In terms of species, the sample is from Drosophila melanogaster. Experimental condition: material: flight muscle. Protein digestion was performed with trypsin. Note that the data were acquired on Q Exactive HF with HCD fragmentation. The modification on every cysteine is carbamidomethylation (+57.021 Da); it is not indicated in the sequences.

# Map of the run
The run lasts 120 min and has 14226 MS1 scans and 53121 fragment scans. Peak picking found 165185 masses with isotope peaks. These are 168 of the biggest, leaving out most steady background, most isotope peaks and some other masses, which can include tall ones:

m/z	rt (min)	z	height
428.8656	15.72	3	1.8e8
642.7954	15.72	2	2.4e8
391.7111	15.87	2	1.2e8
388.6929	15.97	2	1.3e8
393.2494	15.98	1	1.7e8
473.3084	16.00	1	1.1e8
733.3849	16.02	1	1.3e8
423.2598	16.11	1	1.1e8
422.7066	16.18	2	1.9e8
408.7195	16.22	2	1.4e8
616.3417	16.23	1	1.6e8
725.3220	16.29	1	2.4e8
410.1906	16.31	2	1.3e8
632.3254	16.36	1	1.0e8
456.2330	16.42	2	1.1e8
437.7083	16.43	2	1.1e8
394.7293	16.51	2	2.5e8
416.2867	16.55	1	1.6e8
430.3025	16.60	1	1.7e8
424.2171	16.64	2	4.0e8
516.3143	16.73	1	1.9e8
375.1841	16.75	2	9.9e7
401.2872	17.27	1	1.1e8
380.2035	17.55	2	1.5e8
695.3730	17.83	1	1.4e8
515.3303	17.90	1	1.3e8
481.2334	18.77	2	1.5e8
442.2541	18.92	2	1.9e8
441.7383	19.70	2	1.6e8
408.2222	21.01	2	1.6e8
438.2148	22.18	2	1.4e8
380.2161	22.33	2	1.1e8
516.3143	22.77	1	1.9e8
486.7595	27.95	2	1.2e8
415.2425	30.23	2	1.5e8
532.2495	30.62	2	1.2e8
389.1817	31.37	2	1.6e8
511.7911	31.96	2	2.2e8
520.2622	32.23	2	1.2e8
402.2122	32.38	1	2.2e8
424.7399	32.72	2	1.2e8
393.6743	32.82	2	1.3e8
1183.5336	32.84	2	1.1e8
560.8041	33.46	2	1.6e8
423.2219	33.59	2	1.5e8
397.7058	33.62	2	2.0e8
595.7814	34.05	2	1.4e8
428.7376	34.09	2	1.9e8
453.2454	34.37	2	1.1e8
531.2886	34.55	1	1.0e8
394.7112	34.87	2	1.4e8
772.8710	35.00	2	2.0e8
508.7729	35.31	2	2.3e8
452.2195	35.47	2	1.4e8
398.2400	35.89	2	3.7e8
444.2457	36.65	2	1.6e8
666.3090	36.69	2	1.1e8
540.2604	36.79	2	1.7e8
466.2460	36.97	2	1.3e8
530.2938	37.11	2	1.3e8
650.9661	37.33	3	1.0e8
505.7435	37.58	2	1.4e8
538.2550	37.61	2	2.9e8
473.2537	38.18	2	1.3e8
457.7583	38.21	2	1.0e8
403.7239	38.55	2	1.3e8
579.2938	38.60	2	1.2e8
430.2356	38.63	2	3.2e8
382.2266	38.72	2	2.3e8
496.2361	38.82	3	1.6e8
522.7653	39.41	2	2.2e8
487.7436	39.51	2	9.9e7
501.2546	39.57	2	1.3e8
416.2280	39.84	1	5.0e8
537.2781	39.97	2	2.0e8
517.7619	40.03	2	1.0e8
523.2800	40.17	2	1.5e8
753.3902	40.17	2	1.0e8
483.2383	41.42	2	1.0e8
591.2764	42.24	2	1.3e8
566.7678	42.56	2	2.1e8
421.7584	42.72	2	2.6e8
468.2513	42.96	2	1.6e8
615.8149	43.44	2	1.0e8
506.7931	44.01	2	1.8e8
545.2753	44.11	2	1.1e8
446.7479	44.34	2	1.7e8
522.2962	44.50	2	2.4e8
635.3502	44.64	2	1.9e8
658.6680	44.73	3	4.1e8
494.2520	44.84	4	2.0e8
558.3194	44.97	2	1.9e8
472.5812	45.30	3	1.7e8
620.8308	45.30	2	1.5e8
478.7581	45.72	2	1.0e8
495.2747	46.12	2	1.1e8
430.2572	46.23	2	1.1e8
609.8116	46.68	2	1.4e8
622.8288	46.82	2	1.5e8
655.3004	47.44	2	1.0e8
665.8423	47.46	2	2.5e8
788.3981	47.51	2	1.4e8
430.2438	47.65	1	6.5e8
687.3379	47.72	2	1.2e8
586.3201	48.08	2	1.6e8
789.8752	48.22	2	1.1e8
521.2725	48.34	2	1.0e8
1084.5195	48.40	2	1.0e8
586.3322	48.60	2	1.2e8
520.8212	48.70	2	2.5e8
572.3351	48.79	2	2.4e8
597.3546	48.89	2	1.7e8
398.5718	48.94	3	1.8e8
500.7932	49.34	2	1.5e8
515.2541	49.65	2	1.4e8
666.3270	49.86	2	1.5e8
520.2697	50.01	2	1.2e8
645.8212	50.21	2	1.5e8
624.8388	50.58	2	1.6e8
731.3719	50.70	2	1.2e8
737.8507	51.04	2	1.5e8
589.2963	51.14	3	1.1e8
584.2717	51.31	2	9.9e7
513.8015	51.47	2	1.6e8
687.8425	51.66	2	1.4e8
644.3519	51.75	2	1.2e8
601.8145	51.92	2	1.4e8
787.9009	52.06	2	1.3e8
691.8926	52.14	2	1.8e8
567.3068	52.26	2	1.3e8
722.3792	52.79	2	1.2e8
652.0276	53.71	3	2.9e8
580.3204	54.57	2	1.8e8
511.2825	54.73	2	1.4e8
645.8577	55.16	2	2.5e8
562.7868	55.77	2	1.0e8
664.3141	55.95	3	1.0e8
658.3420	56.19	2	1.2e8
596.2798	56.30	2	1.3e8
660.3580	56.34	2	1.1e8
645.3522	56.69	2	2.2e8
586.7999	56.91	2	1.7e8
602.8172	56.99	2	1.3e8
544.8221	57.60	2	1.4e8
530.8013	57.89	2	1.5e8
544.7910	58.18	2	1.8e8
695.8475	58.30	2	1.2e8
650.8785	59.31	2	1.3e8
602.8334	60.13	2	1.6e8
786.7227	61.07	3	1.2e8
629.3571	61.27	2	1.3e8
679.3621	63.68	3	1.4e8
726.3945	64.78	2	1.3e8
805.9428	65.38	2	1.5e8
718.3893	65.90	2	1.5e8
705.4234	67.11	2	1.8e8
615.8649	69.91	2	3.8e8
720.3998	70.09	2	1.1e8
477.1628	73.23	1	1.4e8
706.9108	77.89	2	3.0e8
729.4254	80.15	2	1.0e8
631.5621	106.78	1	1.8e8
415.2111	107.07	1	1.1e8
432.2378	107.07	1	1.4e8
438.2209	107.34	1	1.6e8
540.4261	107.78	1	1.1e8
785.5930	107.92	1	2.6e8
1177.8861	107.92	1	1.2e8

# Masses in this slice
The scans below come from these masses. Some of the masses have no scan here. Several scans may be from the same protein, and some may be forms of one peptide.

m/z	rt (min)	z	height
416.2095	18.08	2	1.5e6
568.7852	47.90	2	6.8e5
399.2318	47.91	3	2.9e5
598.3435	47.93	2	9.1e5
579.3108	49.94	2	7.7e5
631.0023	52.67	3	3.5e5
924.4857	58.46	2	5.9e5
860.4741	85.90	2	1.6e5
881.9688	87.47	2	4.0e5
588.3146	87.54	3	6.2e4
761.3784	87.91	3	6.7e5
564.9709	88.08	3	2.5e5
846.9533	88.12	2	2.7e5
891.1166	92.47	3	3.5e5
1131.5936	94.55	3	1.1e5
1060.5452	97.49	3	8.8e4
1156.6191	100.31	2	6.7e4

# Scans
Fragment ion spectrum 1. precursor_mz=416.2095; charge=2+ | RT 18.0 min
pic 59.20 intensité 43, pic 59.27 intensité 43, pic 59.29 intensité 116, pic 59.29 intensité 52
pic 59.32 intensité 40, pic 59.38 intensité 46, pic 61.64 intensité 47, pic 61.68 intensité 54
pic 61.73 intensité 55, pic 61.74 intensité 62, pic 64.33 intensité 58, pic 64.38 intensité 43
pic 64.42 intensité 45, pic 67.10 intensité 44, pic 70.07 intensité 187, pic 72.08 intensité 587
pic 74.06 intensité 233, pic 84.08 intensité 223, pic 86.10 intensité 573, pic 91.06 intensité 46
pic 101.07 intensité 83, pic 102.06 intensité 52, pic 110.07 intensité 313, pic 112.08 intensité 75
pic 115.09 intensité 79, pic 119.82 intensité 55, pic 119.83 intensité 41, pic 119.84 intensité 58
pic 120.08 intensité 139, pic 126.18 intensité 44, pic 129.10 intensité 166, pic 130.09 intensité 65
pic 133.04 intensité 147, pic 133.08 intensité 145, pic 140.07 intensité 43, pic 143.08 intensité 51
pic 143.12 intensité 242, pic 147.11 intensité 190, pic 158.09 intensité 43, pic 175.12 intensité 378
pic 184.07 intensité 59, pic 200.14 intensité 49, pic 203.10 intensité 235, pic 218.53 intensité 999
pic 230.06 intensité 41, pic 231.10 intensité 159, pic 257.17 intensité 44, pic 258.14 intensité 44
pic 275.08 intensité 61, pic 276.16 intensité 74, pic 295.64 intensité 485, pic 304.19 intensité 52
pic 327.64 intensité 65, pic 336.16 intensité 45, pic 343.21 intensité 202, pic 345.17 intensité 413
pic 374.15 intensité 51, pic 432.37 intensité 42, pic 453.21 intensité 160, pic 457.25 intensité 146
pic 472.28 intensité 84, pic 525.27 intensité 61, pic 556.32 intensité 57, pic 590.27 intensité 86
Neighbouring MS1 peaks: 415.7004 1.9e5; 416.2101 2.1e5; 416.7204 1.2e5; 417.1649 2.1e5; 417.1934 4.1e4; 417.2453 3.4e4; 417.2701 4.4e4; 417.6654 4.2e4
Candidate sequences:
- TEEPVEK (80%)
From: SD06626p (Chro, Q8T9D1), if the peptide is right
Fragment assignments: 70.07 is imm P | 72.08 is imm V | 74.06 is a1 | 84.08 is imm K-NH3 | 102.06 is imm E | 129.10 is y1-H2O | 130.09 is y1-NH3 | 147.11 is y1 | 203.10 is a2 | 231.10 is b2 | 258.14 is y2-H2O | 276.16 is y2 | 472.28 is y4

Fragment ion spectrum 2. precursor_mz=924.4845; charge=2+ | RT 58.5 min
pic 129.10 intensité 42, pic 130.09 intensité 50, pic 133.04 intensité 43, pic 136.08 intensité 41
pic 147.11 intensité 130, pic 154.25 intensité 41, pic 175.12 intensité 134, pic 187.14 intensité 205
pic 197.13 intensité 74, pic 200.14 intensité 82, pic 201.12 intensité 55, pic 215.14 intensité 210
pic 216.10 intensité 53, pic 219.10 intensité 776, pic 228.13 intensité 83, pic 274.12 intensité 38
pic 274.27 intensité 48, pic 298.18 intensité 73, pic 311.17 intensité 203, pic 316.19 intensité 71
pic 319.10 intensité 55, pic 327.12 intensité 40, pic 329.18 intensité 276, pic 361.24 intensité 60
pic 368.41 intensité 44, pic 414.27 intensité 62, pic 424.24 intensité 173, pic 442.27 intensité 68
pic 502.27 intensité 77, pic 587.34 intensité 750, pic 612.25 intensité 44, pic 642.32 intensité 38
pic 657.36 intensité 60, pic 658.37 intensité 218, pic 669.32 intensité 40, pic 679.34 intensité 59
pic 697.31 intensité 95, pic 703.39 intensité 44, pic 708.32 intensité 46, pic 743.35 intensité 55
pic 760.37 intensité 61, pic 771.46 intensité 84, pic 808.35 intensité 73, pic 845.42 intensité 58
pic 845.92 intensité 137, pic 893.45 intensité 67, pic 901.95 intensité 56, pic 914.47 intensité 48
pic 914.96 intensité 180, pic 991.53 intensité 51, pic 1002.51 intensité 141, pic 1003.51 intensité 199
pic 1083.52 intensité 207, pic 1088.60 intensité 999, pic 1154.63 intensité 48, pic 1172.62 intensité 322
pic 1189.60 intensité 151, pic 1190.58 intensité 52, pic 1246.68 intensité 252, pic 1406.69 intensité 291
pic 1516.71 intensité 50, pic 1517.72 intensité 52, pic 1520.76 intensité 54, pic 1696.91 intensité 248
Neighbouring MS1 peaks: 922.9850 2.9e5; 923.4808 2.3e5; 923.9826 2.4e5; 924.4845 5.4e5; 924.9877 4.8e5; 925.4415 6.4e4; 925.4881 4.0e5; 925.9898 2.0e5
Candidate sequences:
- LTNLCGTPGYLAPETLK (50%)
- ITNLCGTPGYLAPETLK (50%)
Leucine and isoleucine cannot be told apart here.
From: phosphorylase kinase (PhKgamma, Q9VYV7)
Fragment assignments under the best match: 129.10 is y1-H2O | 130.09 is y1-NH3 | 133.04 is imm C(cam) | 136.08 is imm Y | 147.11 is y1 | 187.14 is a2 | 197.13 is b2-H2O | 200.14 is int NL-CO | 215.14 is b2 | 216.10 is int TN | 228.13 is int NL | 274.12 is int LC | 311.17 is b3-H2O | 329.18 is b3 | 361.24 is y3 | 414.27 is a4 | 442.27 is b4 | 502.27 is int PGYLA | 587.34 is y5 | 658.37 is y6 | 743.35 is b7-NH3 | 760.37 is b7 | 771.46 is y7 | 991.53 is y9 | 1088.60 is y10 | 1172.62 is y11-NH3 | 1190.58 is b11 | 1246.68 is y12 | 1406.69 is y13

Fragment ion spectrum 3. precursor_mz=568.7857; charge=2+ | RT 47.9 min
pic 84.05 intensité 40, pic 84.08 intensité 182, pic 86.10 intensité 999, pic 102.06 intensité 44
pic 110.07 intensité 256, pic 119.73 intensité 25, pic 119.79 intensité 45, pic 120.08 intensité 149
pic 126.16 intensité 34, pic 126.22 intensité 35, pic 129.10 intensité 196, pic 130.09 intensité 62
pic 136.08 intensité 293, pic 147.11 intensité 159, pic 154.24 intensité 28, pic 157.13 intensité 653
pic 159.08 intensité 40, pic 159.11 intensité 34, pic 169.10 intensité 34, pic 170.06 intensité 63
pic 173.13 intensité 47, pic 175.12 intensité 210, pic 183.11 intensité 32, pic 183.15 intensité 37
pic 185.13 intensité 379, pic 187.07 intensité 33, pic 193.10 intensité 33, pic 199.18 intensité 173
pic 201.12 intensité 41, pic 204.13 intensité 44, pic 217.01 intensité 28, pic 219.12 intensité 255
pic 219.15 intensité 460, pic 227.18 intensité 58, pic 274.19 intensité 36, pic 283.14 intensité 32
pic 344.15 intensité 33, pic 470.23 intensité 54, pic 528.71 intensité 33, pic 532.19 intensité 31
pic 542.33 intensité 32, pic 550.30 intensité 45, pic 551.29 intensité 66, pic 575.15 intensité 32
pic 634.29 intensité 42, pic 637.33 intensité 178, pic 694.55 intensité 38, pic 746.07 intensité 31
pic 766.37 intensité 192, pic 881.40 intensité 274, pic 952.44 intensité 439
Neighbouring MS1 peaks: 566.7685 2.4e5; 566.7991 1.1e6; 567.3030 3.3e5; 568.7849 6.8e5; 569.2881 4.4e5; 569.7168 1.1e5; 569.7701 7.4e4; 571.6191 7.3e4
Candidate sequences:
- ALADESEFVR (99%)
From: Lethal (3) 80Fj, isoform A (l(3)80Fj, Q7PLL6)
Fragment assignments: 84.05 is imm E-H2O | 86.10 is imm L/I | 102.06 is imm E | 120.08 is imm F | 157.13 is a2 | 159.08 is int AD-CO | 175.12 is y1 | 185.13 is b2 | 187.07 is int AD | 274.19 is y2 | 550.30 is y4 | 637.33 is y5 | 766.37 is y6 | 881.40 is y7 | 952.44 is y8

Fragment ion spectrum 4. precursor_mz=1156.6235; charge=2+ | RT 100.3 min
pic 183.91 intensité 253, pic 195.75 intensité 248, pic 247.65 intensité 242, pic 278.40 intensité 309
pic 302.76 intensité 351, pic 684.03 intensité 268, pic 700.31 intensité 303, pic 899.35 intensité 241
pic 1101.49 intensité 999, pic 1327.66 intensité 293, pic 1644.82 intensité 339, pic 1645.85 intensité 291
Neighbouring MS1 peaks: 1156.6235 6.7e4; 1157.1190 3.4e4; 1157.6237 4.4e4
Candidate sequences:
- EILPTLFGLLLGCLASTSYDK isolated at M+1 (60%)
From: Lethal (3) 80Fj, isoform A (l(3)80Fj, Q7PLL6), if the peptide is right
Fragment assignments: 700.31 is y6 | 1101.49 is y10 | 1327.66 is y12 | 1644.82 is y15

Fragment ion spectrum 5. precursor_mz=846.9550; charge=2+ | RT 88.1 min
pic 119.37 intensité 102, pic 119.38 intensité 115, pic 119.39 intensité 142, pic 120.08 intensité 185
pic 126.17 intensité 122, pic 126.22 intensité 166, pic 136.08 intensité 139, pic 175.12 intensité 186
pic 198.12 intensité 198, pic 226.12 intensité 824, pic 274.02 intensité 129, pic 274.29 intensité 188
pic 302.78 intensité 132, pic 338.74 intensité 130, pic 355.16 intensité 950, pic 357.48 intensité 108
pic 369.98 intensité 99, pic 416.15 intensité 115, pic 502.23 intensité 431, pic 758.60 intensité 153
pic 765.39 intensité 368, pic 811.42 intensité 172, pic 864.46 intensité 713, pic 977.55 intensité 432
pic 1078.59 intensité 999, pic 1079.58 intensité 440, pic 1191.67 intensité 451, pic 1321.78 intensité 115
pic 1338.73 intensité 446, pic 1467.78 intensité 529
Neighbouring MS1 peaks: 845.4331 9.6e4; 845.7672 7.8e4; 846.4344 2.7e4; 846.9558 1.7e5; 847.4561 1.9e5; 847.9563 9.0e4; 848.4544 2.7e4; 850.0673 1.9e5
Candidate sequences:
- PQEFLTIVSEFLNR (99%)
From: sn-1-specific diacylglycerol lipase ABHD11 (CG2059-RA, C1C597)
Fragment assignments: 120.08 is imm F | 175.12 is y1 | 198.12 is a2 | 226.12 is b2 | 355.16 is b3 | 502.23 is b4 | 765.39 is y6 | 811.42 is b7-H2O | 864.46 is y7 | 977.55 is y8 | 1078.59 is y9 | 1191.67 is y10 | 1338.73 is y11 | 1467.78 is y12

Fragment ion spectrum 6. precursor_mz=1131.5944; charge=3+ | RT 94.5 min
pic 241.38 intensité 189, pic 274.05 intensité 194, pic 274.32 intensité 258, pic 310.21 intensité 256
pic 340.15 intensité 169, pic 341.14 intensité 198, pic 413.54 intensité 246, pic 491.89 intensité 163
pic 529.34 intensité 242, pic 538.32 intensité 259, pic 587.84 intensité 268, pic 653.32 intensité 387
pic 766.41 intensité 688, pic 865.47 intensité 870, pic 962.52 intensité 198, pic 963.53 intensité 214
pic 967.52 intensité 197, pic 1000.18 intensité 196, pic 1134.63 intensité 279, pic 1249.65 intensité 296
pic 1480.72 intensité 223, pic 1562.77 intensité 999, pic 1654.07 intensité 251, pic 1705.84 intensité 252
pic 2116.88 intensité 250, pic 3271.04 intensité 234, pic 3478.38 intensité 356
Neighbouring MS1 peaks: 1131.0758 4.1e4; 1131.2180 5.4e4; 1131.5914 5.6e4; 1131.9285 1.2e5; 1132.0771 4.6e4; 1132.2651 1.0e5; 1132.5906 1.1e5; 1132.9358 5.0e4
Candidate sequences:
- NPEIQAIVPVLLDALEDPSNNTSTCLQSLLK (60%)
From: Lethal (3) 80Fj, isoform A (l(3)80Fj, Q7PLL6), if the peptide is right
Fragment assignments: 310.21 is int IVP | 341.14 is b3 | 538.32 is int PVLLD | 653.32 is b6 | 766.41 is b7 | 865.47 is b8 | 962.52 is b9 | 963.53 is b9 13C | 1562.77 is y14

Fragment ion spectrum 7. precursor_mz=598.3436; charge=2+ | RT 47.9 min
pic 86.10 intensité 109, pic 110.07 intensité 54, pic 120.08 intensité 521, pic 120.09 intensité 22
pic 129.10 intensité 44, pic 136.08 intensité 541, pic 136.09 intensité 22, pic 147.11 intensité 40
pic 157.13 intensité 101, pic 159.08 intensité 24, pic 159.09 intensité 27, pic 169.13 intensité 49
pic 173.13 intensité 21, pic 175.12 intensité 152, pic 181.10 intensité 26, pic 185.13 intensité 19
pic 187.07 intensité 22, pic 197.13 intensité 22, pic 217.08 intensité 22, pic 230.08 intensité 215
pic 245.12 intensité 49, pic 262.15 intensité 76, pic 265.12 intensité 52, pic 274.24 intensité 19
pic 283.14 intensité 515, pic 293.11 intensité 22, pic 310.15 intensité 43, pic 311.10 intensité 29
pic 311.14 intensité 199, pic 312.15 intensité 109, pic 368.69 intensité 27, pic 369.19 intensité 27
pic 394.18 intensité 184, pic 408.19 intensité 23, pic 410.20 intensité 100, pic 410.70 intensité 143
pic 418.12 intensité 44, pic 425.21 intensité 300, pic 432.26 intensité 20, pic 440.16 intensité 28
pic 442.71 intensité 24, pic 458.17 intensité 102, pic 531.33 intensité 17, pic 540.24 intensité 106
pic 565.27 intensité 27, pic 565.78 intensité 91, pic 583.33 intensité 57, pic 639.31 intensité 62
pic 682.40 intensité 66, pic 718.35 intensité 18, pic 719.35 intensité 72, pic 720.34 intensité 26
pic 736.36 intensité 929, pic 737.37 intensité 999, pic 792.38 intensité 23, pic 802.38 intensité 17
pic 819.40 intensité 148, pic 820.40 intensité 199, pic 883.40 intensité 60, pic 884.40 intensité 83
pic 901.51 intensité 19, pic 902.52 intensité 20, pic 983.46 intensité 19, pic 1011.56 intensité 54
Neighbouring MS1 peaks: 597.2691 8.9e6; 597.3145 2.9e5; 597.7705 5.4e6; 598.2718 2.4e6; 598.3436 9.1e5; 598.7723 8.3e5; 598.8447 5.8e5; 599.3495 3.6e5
Candidate sequences:
- ALSELVAIHSR (90%)
From: Lethal (3) 80Fj, isoform A (l(3)80Fj, Q7PLL6)
Fragment assignments: 86.10 is imm L/I | 110.07 is imm H | 157.13 is a2 | 175.12 is y1 | 185.13 is b2 | 245.12 is y2-NH3 | 262.15 is y2 | 583.33 is y5 | 682.40 is y6 | 1011.56 is y9
Looks chimeric with: FYM[Oxidation]PVDYSR (2+), giving 311.14 is b2 | 425.21 is y3 | 458.17 is b3 | 540.24 is y4 | 639.31 is y5 | 736.36 is y6 | 883.40 is y7

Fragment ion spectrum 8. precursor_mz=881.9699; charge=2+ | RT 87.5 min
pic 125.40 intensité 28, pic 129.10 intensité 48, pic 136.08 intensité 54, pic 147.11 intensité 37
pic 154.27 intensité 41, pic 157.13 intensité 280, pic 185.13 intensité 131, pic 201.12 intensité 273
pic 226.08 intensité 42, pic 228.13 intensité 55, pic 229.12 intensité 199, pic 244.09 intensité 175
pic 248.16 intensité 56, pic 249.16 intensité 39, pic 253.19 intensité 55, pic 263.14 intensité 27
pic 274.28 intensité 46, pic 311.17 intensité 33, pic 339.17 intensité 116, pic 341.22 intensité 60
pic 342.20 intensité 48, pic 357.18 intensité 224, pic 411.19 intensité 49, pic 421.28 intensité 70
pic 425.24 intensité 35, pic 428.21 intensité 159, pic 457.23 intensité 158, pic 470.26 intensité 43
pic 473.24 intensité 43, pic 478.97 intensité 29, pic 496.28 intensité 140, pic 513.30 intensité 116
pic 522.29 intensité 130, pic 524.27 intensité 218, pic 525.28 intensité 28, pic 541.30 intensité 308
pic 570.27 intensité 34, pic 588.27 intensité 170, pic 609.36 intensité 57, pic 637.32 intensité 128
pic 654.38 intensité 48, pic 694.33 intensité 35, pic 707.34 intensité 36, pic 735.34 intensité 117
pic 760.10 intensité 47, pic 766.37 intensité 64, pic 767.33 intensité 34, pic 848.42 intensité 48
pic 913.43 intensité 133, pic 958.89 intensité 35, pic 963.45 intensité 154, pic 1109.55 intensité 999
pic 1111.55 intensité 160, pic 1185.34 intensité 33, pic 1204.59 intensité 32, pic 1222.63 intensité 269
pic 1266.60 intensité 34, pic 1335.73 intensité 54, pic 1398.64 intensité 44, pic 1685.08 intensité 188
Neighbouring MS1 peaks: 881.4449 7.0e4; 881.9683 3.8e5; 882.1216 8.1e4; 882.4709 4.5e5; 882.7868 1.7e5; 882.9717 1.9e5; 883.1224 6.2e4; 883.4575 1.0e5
Candidate sequences:
- AIENLLPVFEDFLDK (99%)
From: Lethal (3) 80Fj, isoform A (l(3)80Fj, Q7PLL6)
Fragment assignments: 129.10 is y1-H2O | 147.11 is y1 | 157.13 is a2 | 185.13 is b2 | 201.12 is int LD-CO | 226.08 is int EN-H2O | 228.13 is int NL | 229.12 is int LD | 244.09 is int EN | 339.17 is int IEN-H2O | 341.22 is int NLL | 357.18 is int IEN | 411.19 is b4-NH3 | 428.21 is b4 | 470.26 is int IENL | 473.24 is int PVFE | 522.29 is y4 | 524.27 is b5-NH3 | 541.30 is b5 | 588.27 is int PVFED | 637.32 is y5 | 654.38 is b6 | 735.34 is int PVFEDF | 766.37 is y6 | 913.43 is y7 | 1109.55 is y9 | 1222.63 is y10 | 1335.73 is y11

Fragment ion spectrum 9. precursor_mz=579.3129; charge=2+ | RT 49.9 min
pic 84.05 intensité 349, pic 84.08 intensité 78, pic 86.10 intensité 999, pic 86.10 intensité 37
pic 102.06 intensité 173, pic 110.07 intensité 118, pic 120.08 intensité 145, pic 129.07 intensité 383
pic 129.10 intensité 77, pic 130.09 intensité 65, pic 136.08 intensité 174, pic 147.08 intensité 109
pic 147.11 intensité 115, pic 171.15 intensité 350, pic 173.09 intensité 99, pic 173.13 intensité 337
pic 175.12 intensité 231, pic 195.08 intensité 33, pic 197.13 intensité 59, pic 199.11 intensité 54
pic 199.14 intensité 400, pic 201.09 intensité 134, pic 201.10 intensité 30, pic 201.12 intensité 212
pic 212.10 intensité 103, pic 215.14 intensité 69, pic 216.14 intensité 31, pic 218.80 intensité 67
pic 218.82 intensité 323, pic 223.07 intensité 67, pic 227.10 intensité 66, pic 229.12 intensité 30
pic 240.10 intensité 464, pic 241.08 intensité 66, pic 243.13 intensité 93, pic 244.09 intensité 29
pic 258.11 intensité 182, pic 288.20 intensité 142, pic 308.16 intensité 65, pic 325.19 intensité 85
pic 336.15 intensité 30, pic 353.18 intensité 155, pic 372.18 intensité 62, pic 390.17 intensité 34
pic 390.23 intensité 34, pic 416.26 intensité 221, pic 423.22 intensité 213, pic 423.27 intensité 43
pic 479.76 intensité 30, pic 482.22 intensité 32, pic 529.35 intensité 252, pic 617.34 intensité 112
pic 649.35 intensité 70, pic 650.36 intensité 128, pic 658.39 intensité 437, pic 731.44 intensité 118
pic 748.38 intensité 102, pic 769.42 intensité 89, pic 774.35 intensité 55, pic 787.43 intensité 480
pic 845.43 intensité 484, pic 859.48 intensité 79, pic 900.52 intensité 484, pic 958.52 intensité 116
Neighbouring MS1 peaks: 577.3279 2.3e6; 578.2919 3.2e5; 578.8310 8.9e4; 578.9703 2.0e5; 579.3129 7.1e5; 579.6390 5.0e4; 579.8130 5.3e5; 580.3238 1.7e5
Candidate sequences:
- EQLEEIQLR (99%)
From: Lethal (3) 80Fj, isoform A (l(3)80Fj, Q7PLL6)
Fragment assignments: 84.05 is imm E-H2O | 86.10 is imm L/I | 102.06 is a1 | 175.12 is y1 | 215.14 is int LE-CO | 240.10 is b2-H2O | 241.08 is b2-NH3 | 243.13 is int LE | 258.11 is b2 | 288.20 is y2 | 353.18 is b3-H2O | 372.18 is int LEE | 416.26 is y3 | 482.22 is b4-H2O | 529.35 is y4 | 658.39 is y5 | 769.42 is y6-H2O | 787.43 is y6 | 900.52 is y7
Looks chimeric with: VVLPMNSQIR (2+), giving 199.14 is b2 | 617.34 is y5 | 748.38 is y6 | 845.43 is y7 | 958.52 is y8

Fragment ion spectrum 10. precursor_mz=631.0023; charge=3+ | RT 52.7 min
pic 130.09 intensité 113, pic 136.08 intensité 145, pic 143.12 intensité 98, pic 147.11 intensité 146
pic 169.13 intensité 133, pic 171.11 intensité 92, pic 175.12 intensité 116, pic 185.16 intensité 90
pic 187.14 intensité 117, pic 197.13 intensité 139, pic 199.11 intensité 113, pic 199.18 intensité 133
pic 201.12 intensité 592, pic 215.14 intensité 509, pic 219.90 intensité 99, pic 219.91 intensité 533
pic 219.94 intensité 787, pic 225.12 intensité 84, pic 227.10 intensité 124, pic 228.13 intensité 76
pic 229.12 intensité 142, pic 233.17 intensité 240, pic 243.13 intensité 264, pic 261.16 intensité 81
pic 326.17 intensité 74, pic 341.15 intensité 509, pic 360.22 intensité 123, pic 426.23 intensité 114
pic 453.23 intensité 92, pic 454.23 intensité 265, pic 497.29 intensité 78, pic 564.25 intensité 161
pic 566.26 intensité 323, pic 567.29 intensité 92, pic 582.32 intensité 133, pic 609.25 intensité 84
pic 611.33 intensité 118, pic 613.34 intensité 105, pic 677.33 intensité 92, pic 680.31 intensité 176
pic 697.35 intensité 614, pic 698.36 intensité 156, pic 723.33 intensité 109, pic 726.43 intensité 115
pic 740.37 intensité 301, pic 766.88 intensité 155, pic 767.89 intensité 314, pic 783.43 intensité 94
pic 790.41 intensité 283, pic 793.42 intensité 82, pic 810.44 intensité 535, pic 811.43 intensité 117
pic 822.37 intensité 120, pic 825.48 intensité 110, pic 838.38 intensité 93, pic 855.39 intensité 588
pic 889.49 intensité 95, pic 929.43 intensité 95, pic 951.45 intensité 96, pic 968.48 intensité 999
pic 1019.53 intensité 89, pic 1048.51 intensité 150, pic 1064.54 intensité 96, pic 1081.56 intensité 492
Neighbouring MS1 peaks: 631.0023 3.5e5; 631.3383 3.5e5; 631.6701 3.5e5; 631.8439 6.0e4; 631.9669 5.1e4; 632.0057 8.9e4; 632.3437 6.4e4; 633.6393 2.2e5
Candidate sequences:
- DLKPENILLDENHNVK (99%)
From: phosphorylase kinase (PhKgamma, Q9VYV7)
Fragment assignments: 130.09 is y1-NH3 | 147.11 is y1 | 199.11 is int PE-CO | 201.12 is a2 | 227.10 is int PE | 228.13 is int NI | 229.12 is b2 | 341.15 is int PEN | 360.22 is y3 | 454.23 is int PENI | 497.29 is y4 | 611.33 is y5 | 680.31 is b6-NH3 | 697.35 is b6 | 740.37 is y6 | 767.89 is y13²⁺ | 793.42 is b7-NH3 | 810.44 is b7 | 838.38 is y7-NH3 | 855.39 is y7 | 951.45 is y8-NH3 | 968.48 is y8 | 1064.54 is y9-NH3 | 1081.56 is y9

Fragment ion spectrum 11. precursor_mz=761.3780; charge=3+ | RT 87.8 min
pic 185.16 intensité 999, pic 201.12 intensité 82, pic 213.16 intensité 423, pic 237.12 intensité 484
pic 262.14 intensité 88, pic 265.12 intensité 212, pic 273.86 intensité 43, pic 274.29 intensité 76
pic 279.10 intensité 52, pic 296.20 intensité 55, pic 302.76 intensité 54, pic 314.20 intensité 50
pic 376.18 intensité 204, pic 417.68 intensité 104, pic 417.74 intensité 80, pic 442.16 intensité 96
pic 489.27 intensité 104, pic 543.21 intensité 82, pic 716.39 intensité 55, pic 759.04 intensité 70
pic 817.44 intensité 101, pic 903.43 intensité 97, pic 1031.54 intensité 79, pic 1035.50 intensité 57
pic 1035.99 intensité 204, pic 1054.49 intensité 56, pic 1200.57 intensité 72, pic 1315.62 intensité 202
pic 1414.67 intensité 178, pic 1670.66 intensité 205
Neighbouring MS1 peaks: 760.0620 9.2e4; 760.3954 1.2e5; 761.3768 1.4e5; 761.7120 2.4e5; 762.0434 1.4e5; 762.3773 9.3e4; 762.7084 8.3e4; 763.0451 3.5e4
Candidate sequences: unidentified

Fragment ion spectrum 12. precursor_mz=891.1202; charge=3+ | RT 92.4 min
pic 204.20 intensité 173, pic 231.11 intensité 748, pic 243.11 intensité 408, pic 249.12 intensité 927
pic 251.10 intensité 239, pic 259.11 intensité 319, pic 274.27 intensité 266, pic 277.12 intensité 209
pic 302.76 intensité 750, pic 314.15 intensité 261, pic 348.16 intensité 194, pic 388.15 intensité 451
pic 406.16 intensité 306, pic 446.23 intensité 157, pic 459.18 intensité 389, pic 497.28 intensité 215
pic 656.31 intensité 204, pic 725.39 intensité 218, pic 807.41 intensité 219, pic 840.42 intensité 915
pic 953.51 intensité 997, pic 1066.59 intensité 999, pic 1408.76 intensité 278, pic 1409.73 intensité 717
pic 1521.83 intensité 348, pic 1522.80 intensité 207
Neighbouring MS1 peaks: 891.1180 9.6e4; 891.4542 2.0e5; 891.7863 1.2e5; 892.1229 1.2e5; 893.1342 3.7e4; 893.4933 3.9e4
Candidate sequences:
- EFEAFNVNQAINDIIIDLDNHVK (90%)
From: Lethal (3) 80Fj, isoform A (l(3)80Fj, Q7PLL6)
Fragment assignments: 243.11 is int NQ | 249.12 is a2 | 259.11 is b2-H2O | 277.12 is b2 | 314.15 is int NQA | 348.16 is int FEA | 388.15 is b3-H2O | 406.16 is b3 | 459.18 is b4-H2O | 497.28 is y4 | 725.39 is y6 | 840.42 is y7 | 953.51 is y8 | 1066.59 is y9 | 1408.76 is y12 | 1521.83 is y13

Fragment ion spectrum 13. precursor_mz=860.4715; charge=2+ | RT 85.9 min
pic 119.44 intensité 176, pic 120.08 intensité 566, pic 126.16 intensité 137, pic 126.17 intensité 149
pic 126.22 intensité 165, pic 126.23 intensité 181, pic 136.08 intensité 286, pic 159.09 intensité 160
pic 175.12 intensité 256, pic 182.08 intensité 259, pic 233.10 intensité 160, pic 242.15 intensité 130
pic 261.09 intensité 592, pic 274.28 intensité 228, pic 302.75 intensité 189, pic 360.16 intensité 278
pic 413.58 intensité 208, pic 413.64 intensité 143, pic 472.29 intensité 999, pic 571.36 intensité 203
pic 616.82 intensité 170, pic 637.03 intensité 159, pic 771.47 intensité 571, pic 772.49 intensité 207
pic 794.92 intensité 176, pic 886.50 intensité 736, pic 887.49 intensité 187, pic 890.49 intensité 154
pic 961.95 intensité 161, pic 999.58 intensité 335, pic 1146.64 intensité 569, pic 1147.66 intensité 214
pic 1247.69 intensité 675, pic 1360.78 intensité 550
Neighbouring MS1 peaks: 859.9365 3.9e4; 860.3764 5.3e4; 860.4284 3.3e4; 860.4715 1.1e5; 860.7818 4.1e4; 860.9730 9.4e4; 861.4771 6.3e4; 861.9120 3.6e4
Candidate sequences:
- EMVLTFIDSLVPTVR (99%)
From: Lethal (3) 80Fj, isoform A (l(3)80Fj, Q7PLL6)
Fragment assignments: 120.08 is imm F | 175.12 is y1 | 233.10 is a2 | 261.09 is b2 | 360.16 is b3 | 472.29 is y4 | 571.36 is y5 | 771.47 is y7 | 886.50 is y8 | 999.58 is y9 | 1146.64 is y10 | 1247.69 is y11 | 1360.78 is y12

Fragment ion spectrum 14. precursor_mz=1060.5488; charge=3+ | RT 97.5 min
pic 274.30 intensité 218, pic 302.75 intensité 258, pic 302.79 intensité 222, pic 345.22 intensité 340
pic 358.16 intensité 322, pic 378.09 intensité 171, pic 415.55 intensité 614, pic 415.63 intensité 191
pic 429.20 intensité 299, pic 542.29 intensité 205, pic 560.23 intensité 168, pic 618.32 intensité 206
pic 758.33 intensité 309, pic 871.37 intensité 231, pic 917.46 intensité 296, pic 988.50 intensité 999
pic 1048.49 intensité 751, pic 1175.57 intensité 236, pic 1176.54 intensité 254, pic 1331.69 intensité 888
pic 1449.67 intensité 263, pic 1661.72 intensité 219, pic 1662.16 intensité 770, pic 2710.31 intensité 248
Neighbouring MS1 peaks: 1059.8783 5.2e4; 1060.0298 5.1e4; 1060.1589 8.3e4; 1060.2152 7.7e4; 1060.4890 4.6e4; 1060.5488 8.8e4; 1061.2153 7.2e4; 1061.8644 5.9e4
Candidate sequences:
- ALDEILPFM[Oxidation]LQGLSDADPFVAENTLDGLR isolated at M+3 (60%)
From: Lethal (3) 80Fj, isoform A (l(3)80Fj, Q7PLL6), if the peptide is right
Fragment assignments: 345.22 is y3 | 358.16 is int LDE | 429.20 is b4 | 542.29 is b5 | 917.46 is y8 | 988.50 is y9 | 1331.69 is y12

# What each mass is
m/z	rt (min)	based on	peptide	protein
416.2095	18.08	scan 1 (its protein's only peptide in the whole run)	TEEPVEK (uncertain)	Chro, if the peptide is right (rests on one peptide)
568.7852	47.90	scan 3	ALADESEFVR	l(3)80Fj
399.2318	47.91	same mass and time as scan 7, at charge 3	ALSELVAIHSR	l(3)80Fj
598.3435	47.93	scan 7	ALSELVAIHSR	l(3)80Fj
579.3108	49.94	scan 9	EQLEEIQLR	l(3)80Fj
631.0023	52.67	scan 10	DLKPENILLDENHNVK	PhKgamma
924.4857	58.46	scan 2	LTNLCGTPGYLAPETLK (I or L uncertain)	PhKgamma
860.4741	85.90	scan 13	EMVLTFIDSLVPTVR	l(3)80Fj
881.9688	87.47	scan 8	AIENLLPVFEDFLDK	l(3)80Fj
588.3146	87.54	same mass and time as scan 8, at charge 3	AIENLLPVFEDFLDK	l(3)80Fj
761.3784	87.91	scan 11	unassigned	-
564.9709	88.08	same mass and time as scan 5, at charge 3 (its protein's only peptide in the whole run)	PQEFLTIVSEFLNR	sn-1-specific diacylglycerol lipase ABHD11 (C1C597) (rests on one peptide)
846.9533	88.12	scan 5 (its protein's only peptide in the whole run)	PQEFLTIVSEFLNR	sn-1-specific diacylglycerol lipase ABHD11 (C1C597) (rests on one peptide)
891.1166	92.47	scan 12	EFEAFNVNQAINDIIIDLDNHVK	l(3)80Fj
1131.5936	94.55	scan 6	NPEIQAIVPVLLDALEDPSNNTSTCLQSLLK (uncertain)	l(3)80Fj, if the peptide is right
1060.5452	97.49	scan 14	ALDEILPFM[Oxidation]LQGLSDADPFVAENTLDGLR isolated at M+3 (uncertain)	l(3)80Fj, if the peptide is right
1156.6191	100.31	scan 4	EILPTLFGLLLGCLASTSYDK isolated at M+1 (uncertain)	l(3)80Fj, if the peptide is right

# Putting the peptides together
- Scans 2 and 10: 2 peptides of phosphorylase kinase (PhKgamma, Q9VYV7). These scans cover residues 153-168 and 184-200 of its 560 residues.
- Scans 3, 7, 8, 9, 12 and 13: 6 peptides of Lethal (3) 80Fj, isoform A (l(3)80Fj, Q7PLL6). These scans cover residues 785-793, 921-943, 1249-1263, 1743-1752, 1955-1969 and 2329-2339 of its 2630 residues. Scans 4, 6 and 14 may belong here too.